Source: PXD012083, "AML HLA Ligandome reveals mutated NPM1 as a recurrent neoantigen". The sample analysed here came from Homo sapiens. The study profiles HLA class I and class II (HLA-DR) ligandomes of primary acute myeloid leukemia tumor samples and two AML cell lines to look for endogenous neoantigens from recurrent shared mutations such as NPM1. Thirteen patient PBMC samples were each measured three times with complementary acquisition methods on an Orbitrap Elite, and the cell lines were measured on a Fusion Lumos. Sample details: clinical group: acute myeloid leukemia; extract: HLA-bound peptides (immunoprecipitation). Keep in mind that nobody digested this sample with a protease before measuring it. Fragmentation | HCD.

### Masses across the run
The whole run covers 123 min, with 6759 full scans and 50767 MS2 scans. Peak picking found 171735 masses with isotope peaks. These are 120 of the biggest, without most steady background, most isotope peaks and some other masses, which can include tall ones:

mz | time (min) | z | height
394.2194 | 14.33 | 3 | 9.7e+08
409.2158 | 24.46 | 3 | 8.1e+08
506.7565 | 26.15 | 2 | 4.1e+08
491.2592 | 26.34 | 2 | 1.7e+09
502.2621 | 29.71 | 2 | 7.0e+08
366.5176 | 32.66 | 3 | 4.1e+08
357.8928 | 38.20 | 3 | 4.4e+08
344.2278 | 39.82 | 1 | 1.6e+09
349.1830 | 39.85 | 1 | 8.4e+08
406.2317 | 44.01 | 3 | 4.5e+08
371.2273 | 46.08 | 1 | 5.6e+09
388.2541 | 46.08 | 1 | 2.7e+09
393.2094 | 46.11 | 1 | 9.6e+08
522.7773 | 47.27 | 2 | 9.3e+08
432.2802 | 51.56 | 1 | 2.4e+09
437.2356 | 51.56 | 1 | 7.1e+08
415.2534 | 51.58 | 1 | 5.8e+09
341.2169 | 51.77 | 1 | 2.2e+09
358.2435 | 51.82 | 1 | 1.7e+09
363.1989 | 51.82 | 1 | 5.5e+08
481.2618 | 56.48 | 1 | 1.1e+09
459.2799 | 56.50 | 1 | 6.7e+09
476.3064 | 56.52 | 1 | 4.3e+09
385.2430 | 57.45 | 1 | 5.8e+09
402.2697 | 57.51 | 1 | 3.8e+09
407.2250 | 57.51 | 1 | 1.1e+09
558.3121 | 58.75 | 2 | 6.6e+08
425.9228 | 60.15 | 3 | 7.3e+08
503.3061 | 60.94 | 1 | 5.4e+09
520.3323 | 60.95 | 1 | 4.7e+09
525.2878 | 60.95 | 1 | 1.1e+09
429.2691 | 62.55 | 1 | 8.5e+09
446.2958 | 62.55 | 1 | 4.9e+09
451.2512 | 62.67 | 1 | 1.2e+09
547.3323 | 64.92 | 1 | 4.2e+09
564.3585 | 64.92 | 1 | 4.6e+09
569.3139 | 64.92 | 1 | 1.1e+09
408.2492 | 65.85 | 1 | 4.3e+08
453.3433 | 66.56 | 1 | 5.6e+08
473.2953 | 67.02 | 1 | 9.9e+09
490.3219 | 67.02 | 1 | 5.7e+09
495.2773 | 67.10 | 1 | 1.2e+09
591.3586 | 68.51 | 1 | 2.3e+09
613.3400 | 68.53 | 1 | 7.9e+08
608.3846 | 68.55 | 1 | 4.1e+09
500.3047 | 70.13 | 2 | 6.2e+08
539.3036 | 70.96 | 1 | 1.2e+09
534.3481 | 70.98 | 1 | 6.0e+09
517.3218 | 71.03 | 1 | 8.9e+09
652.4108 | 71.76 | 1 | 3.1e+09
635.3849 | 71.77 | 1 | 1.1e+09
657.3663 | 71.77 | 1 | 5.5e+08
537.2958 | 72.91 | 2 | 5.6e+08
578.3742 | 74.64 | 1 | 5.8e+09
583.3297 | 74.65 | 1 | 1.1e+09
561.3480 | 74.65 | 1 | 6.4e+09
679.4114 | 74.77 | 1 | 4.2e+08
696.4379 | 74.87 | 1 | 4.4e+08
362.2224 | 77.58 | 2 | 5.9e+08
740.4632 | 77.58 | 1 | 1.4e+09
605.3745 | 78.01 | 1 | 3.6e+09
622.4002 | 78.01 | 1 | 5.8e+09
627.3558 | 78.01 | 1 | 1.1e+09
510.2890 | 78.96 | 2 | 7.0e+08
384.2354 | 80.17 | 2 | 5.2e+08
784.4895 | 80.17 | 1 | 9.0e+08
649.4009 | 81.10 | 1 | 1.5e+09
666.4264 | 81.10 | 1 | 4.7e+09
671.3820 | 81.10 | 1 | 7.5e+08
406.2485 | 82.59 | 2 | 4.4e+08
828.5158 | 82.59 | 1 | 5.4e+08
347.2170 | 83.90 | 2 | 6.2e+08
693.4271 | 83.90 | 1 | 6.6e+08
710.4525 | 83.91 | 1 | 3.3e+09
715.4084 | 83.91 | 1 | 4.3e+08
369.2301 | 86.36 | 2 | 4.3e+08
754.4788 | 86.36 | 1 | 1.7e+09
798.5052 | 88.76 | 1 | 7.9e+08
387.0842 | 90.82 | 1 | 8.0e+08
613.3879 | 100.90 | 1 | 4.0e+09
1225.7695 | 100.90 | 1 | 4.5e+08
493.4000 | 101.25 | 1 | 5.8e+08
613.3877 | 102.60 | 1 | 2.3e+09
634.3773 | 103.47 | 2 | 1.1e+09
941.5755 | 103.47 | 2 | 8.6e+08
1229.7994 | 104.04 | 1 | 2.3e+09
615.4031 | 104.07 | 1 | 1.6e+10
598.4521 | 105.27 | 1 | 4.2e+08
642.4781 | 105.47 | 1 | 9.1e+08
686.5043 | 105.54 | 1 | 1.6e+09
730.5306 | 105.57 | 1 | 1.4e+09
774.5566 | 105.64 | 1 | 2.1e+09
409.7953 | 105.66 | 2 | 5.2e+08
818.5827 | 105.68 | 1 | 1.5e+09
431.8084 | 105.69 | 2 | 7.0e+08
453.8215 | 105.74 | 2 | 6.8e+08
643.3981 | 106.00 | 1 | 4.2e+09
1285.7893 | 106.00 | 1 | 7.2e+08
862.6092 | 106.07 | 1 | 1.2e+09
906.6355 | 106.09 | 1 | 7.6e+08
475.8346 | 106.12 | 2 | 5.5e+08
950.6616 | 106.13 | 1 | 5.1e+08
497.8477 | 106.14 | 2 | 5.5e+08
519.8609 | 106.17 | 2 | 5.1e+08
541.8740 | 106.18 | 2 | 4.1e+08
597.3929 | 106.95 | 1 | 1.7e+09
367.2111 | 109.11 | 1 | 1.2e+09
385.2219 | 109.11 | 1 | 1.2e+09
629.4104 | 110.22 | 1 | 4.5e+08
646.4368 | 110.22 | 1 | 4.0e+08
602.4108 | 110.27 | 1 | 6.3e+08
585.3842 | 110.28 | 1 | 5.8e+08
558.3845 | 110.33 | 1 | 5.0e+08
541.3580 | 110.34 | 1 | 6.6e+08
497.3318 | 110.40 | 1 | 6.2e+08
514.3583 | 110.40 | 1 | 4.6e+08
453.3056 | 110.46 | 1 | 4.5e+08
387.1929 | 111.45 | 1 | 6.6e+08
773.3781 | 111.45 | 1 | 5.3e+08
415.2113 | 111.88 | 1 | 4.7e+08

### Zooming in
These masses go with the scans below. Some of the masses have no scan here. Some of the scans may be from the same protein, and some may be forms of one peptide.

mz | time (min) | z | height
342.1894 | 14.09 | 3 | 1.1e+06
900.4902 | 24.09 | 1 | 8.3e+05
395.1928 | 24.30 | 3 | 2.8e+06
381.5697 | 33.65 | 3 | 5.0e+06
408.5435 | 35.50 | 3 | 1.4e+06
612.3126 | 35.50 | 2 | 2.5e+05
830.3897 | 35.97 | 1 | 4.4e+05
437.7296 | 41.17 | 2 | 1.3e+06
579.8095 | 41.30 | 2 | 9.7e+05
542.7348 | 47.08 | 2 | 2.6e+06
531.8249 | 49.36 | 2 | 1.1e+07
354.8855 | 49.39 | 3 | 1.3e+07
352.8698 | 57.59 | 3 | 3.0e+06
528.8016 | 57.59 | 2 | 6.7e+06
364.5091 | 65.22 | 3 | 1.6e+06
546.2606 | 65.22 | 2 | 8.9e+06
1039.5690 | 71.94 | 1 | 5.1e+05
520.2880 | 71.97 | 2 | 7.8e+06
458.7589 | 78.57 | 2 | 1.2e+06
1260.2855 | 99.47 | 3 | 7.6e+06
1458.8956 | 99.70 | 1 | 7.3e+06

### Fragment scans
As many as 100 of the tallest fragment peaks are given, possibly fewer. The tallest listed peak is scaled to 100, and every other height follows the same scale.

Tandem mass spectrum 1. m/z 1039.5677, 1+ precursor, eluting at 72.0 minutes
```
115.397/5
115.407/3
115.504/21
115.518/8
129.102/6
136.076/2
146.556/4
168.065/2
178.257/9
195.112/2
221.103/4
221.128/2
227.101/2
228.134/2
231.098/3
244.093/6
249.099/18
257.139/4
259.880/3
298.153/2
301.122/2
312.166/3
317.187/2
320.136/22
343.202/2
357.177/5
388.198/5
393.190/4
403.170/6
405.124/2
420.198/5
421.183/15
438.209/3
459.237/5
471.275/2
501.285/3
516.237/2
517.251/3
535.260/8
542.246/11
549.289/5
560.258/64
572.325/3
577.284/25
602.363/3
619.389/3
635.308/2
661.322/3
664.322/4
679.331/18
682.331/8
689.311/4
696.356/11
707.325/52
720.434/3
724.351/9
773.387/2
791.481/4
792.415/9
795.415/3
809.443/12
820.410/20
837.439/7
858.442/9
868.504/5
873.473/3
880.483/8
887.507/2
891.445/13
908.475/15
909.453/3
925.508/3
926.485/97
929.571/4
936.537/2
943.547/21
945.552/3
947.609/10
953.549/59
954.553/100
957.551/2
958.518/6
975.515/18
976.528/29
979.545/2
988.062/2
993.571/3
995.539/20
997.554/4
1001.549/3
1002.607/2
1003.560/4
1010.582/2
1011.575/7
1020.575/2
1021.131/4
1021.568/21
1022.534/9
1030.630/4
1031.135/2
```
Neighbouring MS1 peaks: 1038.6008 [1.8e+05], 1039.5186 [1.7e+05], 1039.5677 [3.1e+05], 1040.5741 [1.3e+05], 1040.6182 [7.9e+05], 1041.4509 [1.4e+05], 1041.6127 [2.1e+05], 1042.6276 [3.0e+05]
Assignments: 619.389 -> y5 | 720.434 -> y6 +T | 791.481 -> y7 +A | 249.099 -> b2 +[Gln->pyro-Glu]-QH | 320.136 -> b3 +A | 421.183 -> b4 +T | 577.284 -> b5 +R | 724.351 -> b6 +F | 837.439 -> b7 +I | 908.475 -> b8 +A | 602.363 -> y5-NH3 | 403.170 -> b4-H2O | 560.258 -> b5-NH3 | 707.325 -> b6-NH3 | 820.410 -> b7-NH3 | 891.445 -> b8-NH3 | 221.103 -> a2 | 393.190 -> a4 | 549.289 -> a5 | 696.356 -> a6 | 809.443 -> a7 | 880.483 -> a8 | 1021.568 -> precursor-H2O | 1022.534 -> precursor-NH3
Interpretation: [Gln->pyro-Glu]-QHATRFIAL (99%)
From: CWF19-like protein 1 (CWF19L1, Q69YN2)

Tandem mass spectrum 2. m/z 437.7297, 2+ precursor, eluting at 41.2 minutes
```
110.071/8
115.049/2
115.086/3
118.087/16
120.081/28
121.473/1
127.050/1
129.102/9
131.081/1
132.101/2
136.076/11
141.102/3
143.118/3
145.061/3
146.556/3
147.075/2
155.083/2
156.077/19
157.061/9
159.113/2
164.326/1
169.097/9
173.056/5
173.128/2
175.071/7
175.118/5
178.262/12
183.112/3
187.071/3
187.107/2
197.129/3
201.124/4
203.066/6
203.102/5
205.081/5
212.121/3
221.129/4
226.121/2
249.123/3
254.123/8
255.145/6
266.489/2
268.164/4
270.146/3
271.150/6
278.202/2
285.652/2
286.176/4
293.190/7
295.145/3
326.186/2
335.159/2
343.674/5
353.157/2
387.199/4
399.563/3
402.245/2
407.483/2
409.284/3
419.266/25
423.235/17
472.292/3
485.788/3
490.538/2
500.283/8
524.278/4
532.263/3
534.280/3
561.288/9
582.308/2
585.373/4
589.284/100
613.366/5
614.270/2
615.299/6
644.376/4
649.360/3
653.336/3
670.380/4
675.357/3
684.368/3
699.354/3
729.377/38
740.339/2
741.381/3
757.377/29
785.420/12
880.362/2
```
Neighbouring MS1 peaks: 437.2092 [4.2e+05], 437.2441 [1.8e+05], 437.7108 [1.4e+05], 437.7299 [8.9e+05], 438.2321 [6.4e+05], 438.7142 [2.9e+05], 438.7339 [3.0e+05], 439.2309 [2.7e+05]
Assignments: 118.087 -> y1 +V | 286.176 -> y3 +PA | 271.150 -> b2 +NR | 532.263 -> b5 +FGG | 589.284 -> b6 +G | 295.145 -> b6++ | 343.674 -> b7++ +P | 757.377 -> b8 +A | 268.164 -> y3-H2O | 254.123 -> b2-NH3 | 335.159 -> b7-NH3++ | 740.339 -> b8-NH3 | 561.288 -> a6 | 729.377 -> a8 | 120.081 -> F immonium
Interpretation: NRFGGGPAV (95%)
From: Ubiquitin carboxyl-terminal hydrolase 20 (USP20, Q9Y2K6)

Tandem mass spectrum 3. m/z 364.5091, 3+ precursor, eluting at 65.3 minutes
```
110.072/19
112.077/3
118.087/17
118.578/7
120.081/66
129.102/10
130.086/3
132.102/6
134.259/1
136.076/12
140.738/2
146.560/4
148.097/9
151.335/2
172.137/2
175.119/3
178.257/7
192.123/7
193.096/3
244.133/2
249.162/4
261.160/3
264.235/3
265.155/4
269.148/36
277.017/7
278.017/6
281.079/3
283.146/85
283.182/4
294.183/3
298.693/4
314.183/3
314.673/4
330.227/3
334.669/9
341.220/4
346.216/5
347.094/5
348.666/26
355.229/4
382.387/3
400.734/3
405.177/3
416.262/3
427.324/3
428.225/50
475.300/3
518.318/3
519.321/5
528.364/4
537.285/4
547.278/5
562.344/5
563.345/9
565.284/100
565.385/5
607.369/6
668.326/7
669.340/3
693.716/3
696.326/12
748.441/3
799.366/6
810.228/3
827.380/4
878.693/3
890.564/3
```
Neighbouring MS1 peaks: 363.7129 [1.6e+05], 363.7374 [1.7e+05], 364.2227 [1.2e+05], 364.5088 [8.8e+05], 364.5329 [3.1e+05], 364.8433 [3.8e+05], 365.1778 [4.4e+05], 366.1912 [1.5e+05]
Assignments: 118.087 -> y1 +V | 265.155 -> y2 +F | 428.225 -> b4 | 565.284 -> b5 +H | 283.146 -> b5++ | 696.326 -> b6 +M | 348.666 -> b6++ | 120.081 -> b2-NH3++ | 148.097 -> b3-H2O++ | 547.278 -> b5-H2O | 405.177 -> b7-H2O++ | 668.326 -> a6 | 110.072 -> H immonium
Interpretation: RVGDHMMFV (99%)
From: Midnolin (MIDN, Q504T8)

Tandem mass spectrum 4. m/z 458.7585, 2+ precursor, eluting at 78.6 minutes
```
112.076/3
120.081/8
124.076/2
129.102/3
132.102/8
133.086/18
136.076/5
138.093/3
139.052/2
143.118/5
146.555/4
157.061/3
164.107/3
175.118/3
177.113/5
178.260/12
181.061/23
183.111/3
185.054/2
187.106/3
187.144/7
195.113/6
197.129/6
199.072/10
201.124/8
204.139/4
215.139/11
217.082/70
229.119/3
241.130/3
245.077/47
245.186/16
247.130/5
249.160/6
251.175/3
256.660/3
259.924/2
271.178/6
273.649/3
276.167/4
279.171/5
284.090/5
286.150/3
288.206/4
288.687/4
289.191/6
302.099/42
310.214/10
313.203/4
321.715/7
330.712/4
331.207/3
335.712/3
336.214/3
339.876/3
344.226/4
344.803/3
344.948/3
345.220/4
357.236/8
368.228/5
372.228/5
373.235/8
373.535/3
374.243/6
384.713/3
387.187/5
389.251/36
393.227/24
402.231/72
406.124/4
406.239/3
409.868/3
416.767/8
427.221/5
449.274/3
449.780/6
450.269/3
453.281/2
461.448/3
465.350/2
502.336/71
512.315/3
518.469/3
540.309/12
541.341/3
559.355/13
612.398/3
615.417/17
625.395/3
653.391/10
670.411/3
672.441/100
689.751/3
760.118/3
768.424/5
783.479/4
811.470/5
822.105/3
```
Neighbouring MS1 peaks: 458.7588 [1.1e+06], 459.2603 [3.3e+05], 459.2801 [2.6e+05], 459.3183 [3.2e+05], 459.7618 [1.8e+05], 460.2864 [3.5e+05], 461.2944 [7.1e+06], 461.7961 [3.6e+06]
Assignments: 132.102 -> y1 +L | 288.206 -> y2 +R | 389.251 -> y3 +T | 502.336 -> y4 +L | 615.417 -> y5 +L | 672.441 -> y6 +G | 245.077 -> b2 +DE | 302.099 -> b3 +G | 271.178 -> y2-NH3 | 372.228 -> y3-NH3 | 783.479 -> y7-H2O | 284.090 -> b3-H2O | 217.082 -> a2 | 187.144 -> internal-LT-CO | 197.129 -> internal-LT-H2O | 215.139 -> internal-LT
Interpretation: DEGLLTRL (99%)
From: ATP-dependent RNA helicase DHX8 (DHX8, Q14562)

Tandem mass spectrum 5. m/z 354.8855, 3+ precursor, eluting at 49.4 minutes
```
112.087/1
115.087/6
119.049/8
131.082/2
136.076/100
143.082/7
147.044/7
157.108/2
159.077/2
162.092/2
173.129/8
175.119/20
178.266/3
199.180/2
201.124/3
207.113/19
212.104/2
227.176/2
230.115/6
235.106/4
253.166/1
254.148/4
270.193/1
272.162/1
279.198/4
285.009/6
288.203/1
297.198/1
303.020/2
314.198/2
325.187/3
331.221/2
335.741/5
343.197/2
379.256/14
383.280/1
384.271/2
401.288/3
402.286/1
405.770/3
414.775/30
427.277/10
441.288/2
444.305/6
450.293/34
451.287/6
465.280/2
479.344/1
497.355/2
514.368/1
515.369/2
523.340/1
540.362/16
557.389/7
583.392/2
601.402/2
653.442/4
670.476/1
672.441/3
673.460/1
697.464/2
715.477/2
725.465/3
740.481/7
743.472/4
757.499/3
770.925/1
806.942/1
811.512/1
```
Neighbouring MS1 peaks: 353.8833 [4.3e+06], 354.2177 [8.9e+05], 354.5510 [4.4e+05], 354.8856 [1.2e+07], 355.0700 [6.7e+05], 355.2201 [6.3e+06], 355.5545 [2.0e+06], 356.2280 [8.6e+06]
Assignments: 175.119 -> y1 +R | 331.221 -> y2 +R | 444.305 -> y3 +I | 557.389 -> y4 +I | 279.198 -> y4++ | 670.476 -> y5 +I | 335.741 -> y5++ | 757.499 -> y6 +S | 379.256 -> y6++ | 414.775 -> y7++ +A | 450.293 -> y8++ +A | 235.106 -> b2 +YA | 157.108 -> y1-H2O | 314.198 -> y2-NH3 | 427.277 -> y3-NH3 | 540.362 -> y4-NH3 | 653.442 -> y5-NH3 | 740.481 -> y6-NH3 | 811.512 -> y7-NH3 | 405.770 -> y7-H2O++ | 441.288 -> y8-H2O++ | 207.113 -> a2 | 115.087 -> internal-AA-CO | 131.082 -> internal-AS-CO | 143.082 -> internal-AA | 159.077 -> internal-AS | 173.129 -> internal-SI-CO | 199.180 -> internal-II-CO | 201.124 -> internal-SI | 212.104 -> internal-AAS-H2O | 227.176 -> internal-II | 230.115 -> internal-AAS | 254.148 -> internal-ASI-H2O | 270.193 -> internal-IR | 272.162 -> internal-ASI | 343.197 -> internal-AASI | 383.280 -> internal-IIR | 112.087 -> R-NH3 immonium | 136.076 -> Y immonium
Interpretation: YAASIIIRR (99%)
From: Adenosine kinase (ADK, P55263)

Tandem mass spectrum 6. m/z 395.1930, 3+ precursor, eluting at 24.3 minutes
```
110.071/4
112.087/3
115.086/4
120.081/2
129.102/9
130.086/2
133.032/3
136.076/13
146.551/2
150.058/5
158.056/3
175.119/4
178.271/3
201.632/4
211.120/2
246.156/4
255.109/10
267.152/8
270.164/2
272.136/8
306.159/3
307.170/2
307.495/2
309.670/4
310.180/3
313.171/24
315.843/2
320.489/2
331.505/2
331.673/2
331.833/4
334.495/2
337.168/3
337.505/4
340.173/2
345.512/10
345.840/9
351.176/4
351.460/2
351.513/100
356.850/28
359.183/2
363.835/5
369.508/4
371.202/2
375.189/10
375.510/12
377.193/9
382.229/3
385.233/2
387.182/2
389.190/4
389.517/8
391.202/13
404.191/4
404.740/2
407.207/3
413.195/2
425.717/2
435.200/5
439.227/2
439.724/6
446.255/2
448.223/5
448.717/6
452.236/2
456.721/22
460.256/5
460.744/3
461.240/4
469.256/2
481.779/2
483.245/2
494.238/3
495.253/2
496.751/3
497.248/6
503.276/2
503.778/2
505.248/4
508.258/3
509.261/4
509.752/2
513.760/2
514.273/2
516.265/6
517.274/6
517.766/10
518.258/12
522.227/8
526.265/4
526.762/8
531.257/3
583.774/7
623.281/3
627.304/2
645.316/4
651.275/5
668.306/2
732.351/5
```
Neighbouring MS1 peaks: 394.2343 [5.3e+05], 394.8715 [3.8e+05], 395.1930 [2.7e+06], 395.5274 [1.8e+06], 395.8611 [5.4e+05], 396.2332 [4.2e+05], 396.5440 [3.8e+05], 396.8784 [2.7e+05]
Assignments: 150.058 -> y1 +M | 306.159 -> y2 +R | 377.193 -> y3 +A | 267.152 -> y4++ +R | 331.673 -> y5++ +E | 375.189 -> y6++ +S | 456.721 -> y7++ +Y | 356.850 -> y8+++ +R | 272.136 -> b2 +DR | 435.200 -> b3 +Y | 522.227 -> b4 +S | 651.275 -> b5 +E | 404.191 -> b6++ +R | 517.766 -> b8++ +AR | 359.183 -> y3-H2O | 516.265 -> y4-NH3 | 645.316 -> y5-NH3 | 732.351 -> y6-NH3 | 526.265 -> y8-NH3++ | 255.109 -> b2-NH3 | 407.207 -> a3 | 494.238 -> a4 | 623.281 -> a5 | 389.190 -> precursor-H2O+++ | 389.517 -> precursor-NH3+++ | 112.087 -> R-NH3 immonium | 136.076 -> Y immonium
Interpretation: DRYSERARM (99%)
From: Lysophosphatidylcholine acyltransferase 1 (LPCAT1, Q8NF37)

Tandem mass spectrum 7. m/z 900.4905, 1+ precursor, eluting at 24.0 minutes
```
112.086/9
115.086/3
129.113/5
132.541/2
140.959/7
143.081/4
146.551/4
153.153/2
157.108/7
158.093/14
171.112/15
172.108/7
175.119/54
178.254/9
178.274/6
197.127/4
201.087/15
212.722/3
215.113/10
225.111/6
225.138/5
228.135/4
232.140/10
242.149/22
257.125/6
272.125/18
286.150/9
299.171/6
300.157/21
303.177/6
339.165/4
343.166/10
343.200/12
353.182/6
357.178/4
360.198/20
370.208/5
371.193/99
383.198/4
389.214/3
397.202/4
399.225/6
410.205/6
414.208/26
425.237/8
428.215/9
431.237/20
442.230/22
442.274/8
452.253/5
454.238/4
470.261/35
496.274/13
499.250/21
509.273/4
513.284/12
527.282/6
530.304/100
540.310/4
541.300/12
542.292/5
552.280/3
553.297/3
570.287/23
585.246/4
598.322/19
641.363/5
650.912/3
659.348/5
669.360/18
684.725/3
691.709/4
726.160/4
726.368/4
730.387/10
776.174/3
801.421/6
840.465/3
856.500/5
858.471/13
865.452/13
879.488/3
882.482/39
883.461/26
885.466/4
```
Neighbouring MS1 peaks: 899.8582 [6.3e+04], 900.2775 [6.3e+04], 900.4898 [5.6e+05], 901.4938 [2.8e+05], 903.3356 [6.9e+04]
Assignments: 175.119 -> y1 +R | 232.140 -> y2 +G | 360.198 -> y3 +Q | 530.304 -> y5 +GL | 730.387 -> y7 +EA | 171.112 -> b2 +GL | 300.157 -> b3 +E | 371.193 -> b4 +A | 428.215 -> b5 +G | 541.300 -> b6 +L | 669.360 -> b7 +Q | 157.108 -> y1-H2O | 513.284 -> y5-NH3 | 353.182 -> b4-H2O | 410.205 -> b5-H2O | 343.200 -> a4 | 641.363 -> a7 | 882.482 -> precursor-H2O | 883.461 -> precursor-NH3 | 201.087 -> internal-EA | 242.149 -> internal-LQ | 299.171 -> internal-GLQ | 370.208 -> internal-AGLQ | 112.086 -> R-NH3 immonium | 129.113 -> R immonium
Interpretation: GLEAGLQGR (80%) or GLAQVEAGR (15%)
From: N-acetylmuramoyl-L-alanine amidase (PGLYRP2, Q96PD5), if the peptide is right

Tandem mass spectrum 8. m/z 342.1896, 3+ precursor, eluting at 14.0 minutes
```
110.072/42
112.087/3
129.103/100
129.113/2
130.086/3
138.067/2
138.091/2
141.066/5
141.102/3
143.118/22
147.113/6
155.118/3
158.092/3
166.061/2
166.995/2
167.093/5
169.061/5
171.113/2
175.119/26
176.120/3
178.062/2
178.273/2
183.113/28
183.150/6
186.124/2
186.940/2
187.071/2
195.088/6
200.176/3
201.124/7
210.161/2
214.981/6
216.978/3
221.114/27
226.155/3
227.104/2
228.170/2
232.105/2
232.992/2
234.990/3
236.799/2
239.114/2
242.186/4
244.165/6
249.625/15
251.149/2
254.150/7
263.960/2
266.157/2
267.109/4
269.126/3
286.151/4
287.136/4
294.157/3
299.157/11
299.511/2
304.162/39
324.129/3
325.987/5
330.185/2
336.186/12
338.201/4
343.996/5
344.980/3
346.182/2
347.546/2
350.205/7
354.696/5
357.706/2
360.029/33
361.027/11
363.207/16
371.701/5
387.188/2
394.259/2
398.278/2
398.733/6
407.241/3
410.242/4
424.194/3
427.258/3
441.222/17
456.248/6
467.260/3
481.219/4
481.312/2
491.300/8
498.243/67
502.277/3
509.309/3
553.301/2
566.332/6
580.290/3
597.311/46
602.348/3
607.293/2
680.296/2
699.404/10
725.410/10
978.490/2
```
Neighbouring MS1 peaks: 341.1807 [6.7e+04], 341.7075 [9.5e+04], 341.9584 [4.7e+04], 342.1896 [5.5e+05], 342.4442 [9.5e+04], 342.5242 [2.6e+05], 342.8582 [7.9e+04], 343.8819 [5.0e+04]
Assignments: 175.119 -> y1 +R | 304.162 -> y2 +E | 441.222 -> y3 +H | 221.114 -> y3++ | 498.243 -> y4 +G | 249.625 -> y4++ | 597.311 -> y5 +V | 299.157 -> y5++ | 725.410 -> y6 +K | 363.207 -> y6++ | 187.071 -> b2 +EG | 158.092 -> y1-NH3 | 286.151 -> y2-H2O | 287.136 -> y2-NH3 | 424.194 -> y3-NH3 | 481.219 -> y4-NH3 | 580.290 -> y5-NH3 | 354.696 -> y6-NH3++ | 169.061 -> b2-H2O | 410.242 -> b4-H2O | 509.309 -> b5-H2O | 566.332 -> b6-H2O | 336.186 -> precursor-H2O+++ | 143.118 -> internal-GI-CO | 167.093 -> internal-GH-CO | 171.113 -> internal-GI | 195.088 -> internal-GH | 200.176 -> internal-KV-CO | 228.170 -> internal-KV | 239.114 -> internal-HE-CO | 242.186 -> internal-IK | 267.109 -> internal-HE | 294.157 -> internal-VGH | 324.129 -> internal-GHE | 398.278 -> internal-GIKV | 110.072 -> H immonium | 112.087 -> R-NH3 immonium | 129.113 -> R immonium
Interpretation: EGIKVGHER (99%)
From: Transmembrane prolyl 4-hydroxylase (P4HTM, Q9NXG6)

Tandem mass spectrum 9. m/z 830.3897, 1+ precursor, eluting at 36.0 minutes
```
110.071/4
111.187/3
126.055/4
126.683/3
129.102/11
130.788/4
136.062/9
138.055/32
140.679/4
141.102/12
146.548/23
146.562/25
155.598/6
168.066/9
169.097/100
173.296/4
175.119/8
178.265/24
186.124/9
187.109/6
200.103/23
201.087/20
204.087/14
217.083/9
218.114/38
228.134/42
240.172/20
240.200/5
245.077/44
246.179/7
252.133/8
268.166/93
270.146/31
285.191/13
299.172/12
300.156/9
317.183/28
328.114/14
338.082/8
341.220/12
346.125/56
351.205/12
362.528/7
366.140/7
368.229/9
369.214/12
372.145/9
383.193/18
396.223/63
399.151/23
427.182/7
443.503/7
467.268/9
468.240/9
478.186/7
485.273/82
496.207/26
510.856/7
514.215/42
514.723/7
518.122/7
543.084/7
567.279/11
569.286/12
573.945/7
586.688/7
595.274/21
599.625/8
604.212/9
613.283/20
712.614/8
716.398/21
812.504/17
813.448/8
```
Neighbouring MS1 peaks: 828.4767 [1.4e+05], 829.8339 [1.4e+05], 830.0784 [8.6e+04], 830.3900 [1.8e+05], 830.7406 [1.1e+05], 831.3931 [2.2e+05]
Assignments: 218.114 -> y2 +QA | 317.183 -> y3 +V | 485.273 -> y5 +PA | 245.077 -> b2 +DE | 346.125 -> b3 +T | 514.215 -> b5 +PA | 613.283 -> b6 +V | 200.103 -> y2-H2O | 299.172 -> y3-H2O | 496.207 -> b5-H2O | 595.274 -> b6-H2O | 217.083 -> a2 | 252.133 -> internal-TPA-H2O | 268.166 -> internal-PAV | 270.146 -> internal-TPA | 369.214 -> internal-TPAV | 396.223 -> internal-PAVQ
Interpretation: DETPAVQA (98%)
From: ATP-binding cassette sub-family F member 1 (ABCF1, Q8NE71)

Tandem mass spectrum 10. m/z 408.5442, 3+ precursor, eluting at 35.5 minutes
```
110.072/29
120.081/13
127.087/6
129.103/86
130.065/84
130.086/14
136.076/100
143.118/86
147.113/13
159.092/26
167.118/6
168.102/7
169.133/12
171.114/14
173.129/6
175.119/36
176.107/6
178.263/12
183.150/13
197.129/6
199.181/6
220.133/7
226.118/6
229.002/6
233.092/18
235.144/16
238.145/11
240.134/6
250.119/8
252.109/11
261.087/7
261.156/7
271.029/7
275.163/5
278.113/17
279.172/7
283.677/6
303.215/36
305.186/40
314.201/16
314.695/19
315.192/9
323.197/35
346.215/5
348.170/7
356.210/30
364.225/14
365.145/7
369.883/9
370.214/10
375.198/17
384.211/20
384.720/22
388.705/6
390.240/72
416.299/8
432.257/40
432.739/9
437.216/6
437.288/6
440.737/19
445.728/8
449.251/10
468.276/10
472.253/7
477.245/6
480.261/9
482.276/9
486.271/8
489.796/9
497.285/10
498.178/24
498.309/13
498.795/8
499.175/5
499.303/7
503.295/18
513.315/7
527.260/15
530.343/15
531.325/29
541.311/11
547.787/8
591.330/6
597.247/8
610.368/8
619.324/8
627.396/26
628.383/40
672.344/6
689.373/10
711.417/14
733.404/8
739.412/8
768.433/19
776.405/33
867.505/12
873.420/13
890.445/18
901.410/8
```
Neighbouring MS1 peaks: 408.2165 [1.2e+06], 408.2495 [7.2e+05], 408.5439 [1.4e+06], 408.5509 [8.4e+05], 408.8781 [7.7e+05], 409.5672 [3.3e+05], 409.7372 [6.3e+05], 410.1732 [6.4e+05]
Assignments: 147.113 -> y1 +K | 261.156 -> y2 +N | 375.198 -> y3 +N | 503.295 -> y4 +K | 689.373 -> y5 +W | 776.405 -> y6 +S | 388.705 -> y6++ | 890.445 -> y7 +N | 445.728 -> y7++ | 527.260 -> y8++ +Y | 171.114 -> b2 +AV | 129.103 -> y1-H2O | 130.086 -> y1-NH3 | 486.271 -> y4-NH3 | 672.344 -> y5-NH3 | 873.420 -> y7-NH3 | 437.216 -> y7-NH3++ | 143.118 -> a2 | 365.145 -> internal-YNS | 136.076 -> Y immonium | 159.092 -> W immonium
Interpretation: AVYNSWKNNK (99%)
From: ATP-dependent RNA helicase DHX8 (DHX8, Q14562)

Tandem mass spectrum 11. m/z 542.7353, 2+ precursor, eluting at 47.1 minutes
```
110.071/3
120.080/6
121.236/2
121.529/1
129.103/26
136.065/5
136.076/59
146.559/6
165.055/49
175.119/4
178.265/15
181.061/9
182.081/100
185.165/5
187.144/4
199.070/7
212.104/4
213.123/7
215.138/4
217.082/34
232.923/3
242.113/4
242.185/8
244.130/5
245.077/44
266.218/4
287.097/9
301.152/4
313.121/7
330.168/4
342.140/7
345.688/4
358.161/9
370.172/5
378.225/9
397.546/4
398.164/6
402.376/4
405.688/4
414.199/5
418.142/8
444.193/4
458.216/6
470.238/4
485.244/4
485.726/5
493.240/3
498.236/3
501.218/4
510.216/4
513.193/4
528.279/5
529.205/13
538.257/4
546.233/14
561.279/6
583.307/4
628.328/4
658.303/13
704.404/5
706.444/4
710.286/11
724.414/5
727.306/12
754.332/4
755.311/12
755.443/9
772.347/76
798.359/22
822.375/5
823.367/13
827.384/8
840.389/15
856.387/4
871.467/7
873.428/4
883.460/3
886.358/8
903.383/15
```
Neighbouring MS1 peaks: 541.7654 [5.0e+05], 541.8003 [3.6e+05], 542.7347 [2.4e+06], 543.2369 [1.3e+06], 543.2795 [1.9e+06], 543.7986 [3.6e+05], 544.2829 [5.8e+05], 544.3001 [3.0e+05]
Assignments: 182.081 -> y1 +Y | 313.121 -> y2 +M | 727.306 -> y6 | 840.389 -> y7 +L | 245.077 -> b2 +DE | 358.161 -> b3 +L | 658.303 -> b6 +KGD | 772.347 -> b7 +N | 903.383 -> b8 +M | 710.286 -> y6-NH3 | 822.375 -> y7-H2O | 823.367 -> y7-NH3 | 754.332 -> b7-H2O | 886.358 -> b8-NH3 | 217.082 -> a2 | 330.168 -> a3 | 242.185 -> internal-LK | 287.097 -> internal-GDN | 301.152 -> internal-KGD | 418.142 -> internal-GDNM | 136.076 -> Y immonium
Interpretation: DELKGDNMY (99%)
From: Ubiquitin carboxyl-terminal hydrolase 20 (USP20, Q9Y2K6) (or a close relative)

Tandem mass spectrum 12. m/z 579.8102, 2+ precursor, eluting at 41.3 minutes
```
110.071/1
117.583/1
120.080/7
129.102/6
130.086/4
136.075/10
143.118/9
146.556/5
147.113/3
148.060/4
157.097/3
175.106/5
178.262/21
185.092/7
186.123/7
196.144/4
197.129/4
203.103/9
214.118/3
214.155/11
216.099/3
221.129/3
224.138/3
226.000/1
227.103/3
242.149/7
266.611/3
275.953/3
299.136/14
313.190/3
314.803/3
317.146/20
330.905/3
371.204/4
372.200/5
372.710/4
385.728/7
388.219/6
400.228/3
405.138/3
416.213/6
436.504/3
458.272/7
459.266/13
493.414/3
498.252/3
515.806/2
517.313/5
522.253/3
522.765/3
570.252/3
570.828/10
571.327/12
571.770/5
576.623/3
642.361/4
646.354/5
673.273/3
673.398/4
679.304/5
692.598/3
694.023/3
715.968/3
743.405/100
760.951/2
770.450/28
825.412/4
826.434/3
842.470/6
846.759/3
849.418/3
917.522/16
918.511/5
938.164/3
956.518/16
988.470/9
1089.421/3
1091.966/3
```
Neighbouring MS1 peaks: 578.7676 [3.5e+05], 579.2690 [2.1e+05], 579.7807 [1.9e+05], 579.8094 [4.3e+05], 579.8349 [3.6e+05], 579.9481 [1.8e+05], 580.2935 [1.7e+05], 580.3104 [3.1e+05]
Assignments: 517.313 -> y4 | 646.354 -> y5 +E | 743.405 -> y6 +P | 842.470 -> y7 +V | 956.518 -> y8 +N | 203.103 -> b2 +TT | 317.146 -> b3 +N | 416.213 -> b4 +V | 185.092 -> b2-H2O | 299.136 -> b3-H2O | 175.106 -> a2 | 388.219 -> a4
Interpretation: TTNVPEIQRT (95%)
From: ATP-dependent RNA helicase DHX8 (DHX8, Q14562)

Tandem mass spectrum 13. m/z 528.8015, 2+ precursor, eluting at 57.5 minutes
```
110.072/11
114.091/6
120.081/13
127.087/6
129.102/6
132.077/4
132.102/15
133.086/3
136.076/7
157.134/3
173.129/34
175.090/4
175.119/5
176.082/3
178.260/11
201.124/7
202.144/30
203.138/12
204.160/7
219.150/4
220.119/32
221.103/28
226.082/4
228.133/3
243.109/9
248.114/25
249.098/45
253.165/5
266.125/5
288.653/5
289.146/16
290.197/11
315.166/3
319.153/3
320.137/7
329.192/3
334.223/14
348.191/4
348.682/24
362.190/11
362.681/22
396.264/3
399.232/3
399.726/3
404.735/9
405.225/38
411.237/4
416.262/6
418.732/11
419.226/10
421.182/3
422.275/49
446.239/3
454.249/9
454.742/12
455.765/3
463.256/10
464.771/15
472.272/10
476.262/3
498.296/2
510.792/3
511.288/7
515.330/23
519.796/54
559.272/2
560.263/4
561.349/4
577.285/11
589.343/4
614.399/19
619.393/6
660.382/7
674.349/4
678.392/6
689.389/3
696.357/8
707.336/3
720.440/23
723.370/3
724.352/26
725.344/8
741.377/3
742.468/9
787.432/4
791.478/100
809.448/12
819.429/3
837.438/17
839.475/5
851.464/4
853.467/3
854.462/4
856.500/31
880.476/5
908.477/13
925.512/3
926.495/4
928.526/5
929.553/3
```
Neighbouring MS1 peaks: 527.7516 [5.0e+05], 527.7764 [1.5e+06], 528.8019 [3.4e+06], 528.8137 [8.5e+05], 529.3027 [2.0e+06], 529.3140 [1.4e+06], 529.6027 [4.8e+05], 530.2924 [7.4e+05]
Compared with scan 1, the neutral mass is about 17.03 Da heavier. Shared peaks include scan 1's y5, y6 and y7. Moved by the same mass: scan 1's b2 to 266.125, b6 to 741.377, b7 to 854.462.
Assignments: 132.102 -> y1 +L | 203.138 -> y2 +A | 619.393 -> y5 +RFI | 720.440 -> y6 +T | 791.478 -> y7 +A | 464.771 -> y8++ +H | 266.125 -> b2 +QH | 741.377 -> b6 | 854.462 -> b7 +I | 463.256 -> b8++ +A | 114.091 -> y1-H2O | 455.765 -> y8-H2O++ | 248.114 -> b2-H2O | 249.098 -> b2-NH3 | 319.153 -> b3-H2O | 320.137 -> b3-NH3 | 421.182 -> b4-NH3 | 577.285 -> b5-NH3 | 288.653 -> b5-H2O++ | 289.146 -> b5-NH3++ | 723.370 -> b6-H2O | 724.352 -> b6-NH3 | 362.190 -> b6-H2O++ | 362.681 -> b6-NH3++ | 837.438 -> b7-NH3 | 418.732 -> b7-H2O++ | 419.226 -> b7-NH3++ | 908.477 -> b8-NH3 | 454.249 -> b8-H2O++ | 454.742 -> b8-NH3++ | 519.796 -> precursor-H2O++ | 329.192 -> internal-ATR | 405.225 -> internal-TRF | 476.262 -> internal-ATRF | 110.072 -> H immonium | 120.081 -> F immonium
Interpretation: QHATRFIAL (99%)
From: CWF19-like protein 1 (CWF19L1, Q69YN2)

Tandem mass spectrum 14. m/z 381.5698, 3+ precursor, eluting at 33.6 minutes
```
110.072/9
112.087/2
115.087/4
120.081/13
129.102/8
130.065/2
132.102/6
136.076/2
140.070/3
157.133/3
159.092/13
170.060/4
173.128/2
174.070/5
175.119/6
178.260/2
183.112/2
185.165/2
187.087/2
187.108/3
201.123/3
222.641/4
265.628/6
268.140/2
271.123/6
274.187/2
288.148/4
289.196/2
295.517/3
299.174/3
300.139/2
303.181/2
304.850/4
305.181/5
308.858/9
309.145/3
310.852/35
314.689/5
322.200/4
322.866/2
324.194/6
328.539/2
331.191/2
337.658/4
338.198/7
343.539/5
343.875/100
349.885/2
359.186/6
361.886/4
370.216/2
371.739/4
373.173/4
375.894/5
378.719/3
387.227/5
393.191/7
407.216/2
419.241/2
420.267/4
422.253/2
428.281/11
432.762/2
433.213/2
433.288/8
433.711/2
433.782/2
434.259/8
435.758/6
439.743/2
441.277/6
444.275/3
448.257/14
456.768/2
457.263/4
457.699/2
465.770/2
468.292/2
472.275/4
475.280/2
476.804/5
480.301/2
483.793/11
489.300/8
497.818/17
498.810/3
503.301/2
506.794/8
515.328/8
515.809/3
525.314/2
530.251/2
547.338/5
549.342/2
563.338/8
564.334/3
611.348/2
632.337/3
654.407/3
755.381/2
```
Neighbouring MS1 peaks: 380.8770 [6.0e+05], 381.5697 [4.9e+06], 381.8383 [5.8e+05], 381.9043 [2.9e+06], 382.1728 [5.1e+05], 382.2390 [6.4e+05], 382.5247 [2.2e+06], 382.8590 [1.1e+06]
Assignments: 132.102 -> y1 +L | 515.328 -> y4 +QRV | 428.281 -> y7++ +AIR | 288.148 -> b2 +MR | 359.186 -> b3 +A | 472.275 -> b4 +I | 314.689 -> b5++ +R | 378.719 -> b6++ +Q | 456.768 -> b7++ +R | 654.407 -> y5-NH3 | 497.818 -> y8-NH3++ | 271.123 -> b2-NH3 | 611.348 -> b5-NH3 | 448.257 -> b7-NH3++ | 331.191 -> a3 | 444.275 -> a4 | 375.894 -> precursor-NH3+++ | 112.087 -> R-NH3 immonium
Interpretation: MRAIRQRVL (99%)
From: Transmembrane prolyl 4-hydroxylase (P4HTM, Q9NXG6)

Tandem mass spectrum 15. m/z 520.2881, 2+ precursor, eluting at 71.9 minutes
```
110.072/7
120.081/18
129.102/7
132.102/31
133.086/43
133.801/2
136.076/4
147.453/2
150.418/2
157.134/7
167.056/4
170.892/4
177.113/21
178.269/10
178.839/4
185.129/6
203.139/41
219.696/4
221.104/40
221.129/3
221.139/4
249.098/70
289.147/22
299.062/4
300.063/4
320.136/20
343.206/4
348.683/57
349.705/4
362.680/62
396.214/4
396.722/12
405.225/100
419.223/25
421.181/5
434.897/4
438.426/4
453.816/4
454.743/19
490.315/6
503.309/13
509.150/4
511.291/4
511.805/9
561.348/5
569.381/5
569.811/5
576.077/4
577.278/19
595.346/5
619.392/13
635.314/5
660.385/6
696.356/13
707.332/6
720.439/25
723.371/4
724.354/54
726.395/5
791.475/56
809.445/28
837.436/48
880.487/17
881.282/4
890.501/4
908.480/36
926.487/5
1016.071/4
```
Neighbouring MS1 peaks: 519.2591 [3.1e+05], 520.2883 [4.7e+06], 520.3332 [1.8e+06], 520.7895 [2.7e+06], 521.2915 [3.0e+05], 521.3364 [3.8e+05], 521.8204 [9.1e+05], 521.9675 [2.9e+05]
Same neutral mass as scan 1, at another charge and at about the same time. Recurring here: that scan's b4, b5, b6, b7, b8, y5, y6 and y7.
Assignments: 132.102 -> y1 +L | 203.139 -> y2 +A | 619.392 -> y5 +RFI | 720.439 -> y6 +T | 791.475 -> y7 +A | 249.098 -> b2 +[Gln->pyro-Glu]-QH | 320.136 -> b3 +A | 421.181 -> b4 +T | 577.278 -> b5 +R | 289.147 -> b5++ | 724.354 -> b6 +F | 362.680 -> b6++ | 837.436 -> b7 +I | 419.223 -> b7++ | 908.480 -> b8 +A | 454.743 -> b8++ | 185.129 -> y2-H2O | 707.332 -> b6-NH3 | 221.104 -> a2 | 696.356 -> a6 | 809.445 -> a7 | 405.225 -> internal-TRF | 110.072 -> H immonium | 120.081 -> F immonium
Interpretation: [Gln->pyro-Glu]-QHATRFIAL (99%)
From: CWF19-like protein 1 (CWF19L1, Q69YN2)

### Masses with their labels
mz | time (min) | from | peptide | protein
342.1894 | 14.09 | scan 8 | EGIKVGHER | P4HTM
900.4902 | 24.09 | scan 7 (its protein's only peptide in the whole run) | GLEAGLQGR (uncertain) | PGLYRP2, if the peptide is right (rests on one peptide)
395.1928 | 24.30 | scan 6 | DRYSERARM | LPCAT1
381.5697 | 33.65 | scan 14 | MRAIRQRVL | P4HTM
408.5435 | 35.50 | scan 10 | AVYNSWKNNK | DHX8
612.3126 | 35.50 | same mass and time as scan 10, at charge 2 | AVYNSWKNNK | DHX8
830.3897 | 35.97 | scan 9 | DETPAVQA | ABCF1
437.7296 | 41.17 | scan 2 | NRFGGGPAV | USP20
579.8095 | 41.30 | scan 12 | TTNVPEIQRT | DHX8
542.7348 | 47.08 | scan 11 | DELKGDNMY | USP20 (or a close relative)
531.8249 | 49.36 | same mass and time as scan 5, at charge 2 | YAASIIIRR | ADK
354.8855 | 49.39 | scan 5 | YAASIIIRR | ADK
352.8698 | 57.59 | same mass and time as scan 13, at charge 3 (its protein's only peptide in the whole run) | QHATRFIAL | CWF19L1 (rests on one peptide)
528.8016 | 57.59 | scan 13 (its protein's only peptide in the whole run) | QHATRFIAL | CWF19L1 (rests on one peptide)
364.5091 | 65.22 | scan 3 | RVGDHMMFV | MIDN
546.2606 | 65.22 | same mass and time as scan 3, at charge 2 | RVGDHMMFV | MIDN
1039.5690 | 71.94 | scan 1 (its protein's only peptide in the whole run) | [Gln->pyro-Glu]-QHATRFIAL | CWF19L1 (rests on one peptide)
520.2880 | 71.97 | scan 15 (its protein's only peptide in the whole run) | [Gln->pyro-Glu]-QHATRFIAL | CWF19L1 (rests on one peptide)
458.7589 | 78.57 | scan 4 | DEGLLTRL | DHX8
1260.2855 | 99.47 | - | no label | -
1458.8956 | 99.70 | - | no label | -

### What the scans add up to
- Scans 2 and 11: 2 peptides of Ubiquitin carboxyl-terminal hydrolase 20 (USP20, Q9Y2K6). These scans cover residues 550-558 and 766-774 of its 914 residues. 1 of the peptides could also come from a close relative.
- Scans 4, 10 and 12: 3 peptides of ATP-dependent RNA helicase DHX8 (DHX8, Q14562). These scans cover residues 914-923, 969-976 and 1047-1056 of its 1220 residues.
- Scans 8 and 14: 2 peptides of Transmembrane prolyl 4-hydroxylase (P4HTM, Q9NXG6). These scans cover residues 115-123 and 290-298 of its 502 residues.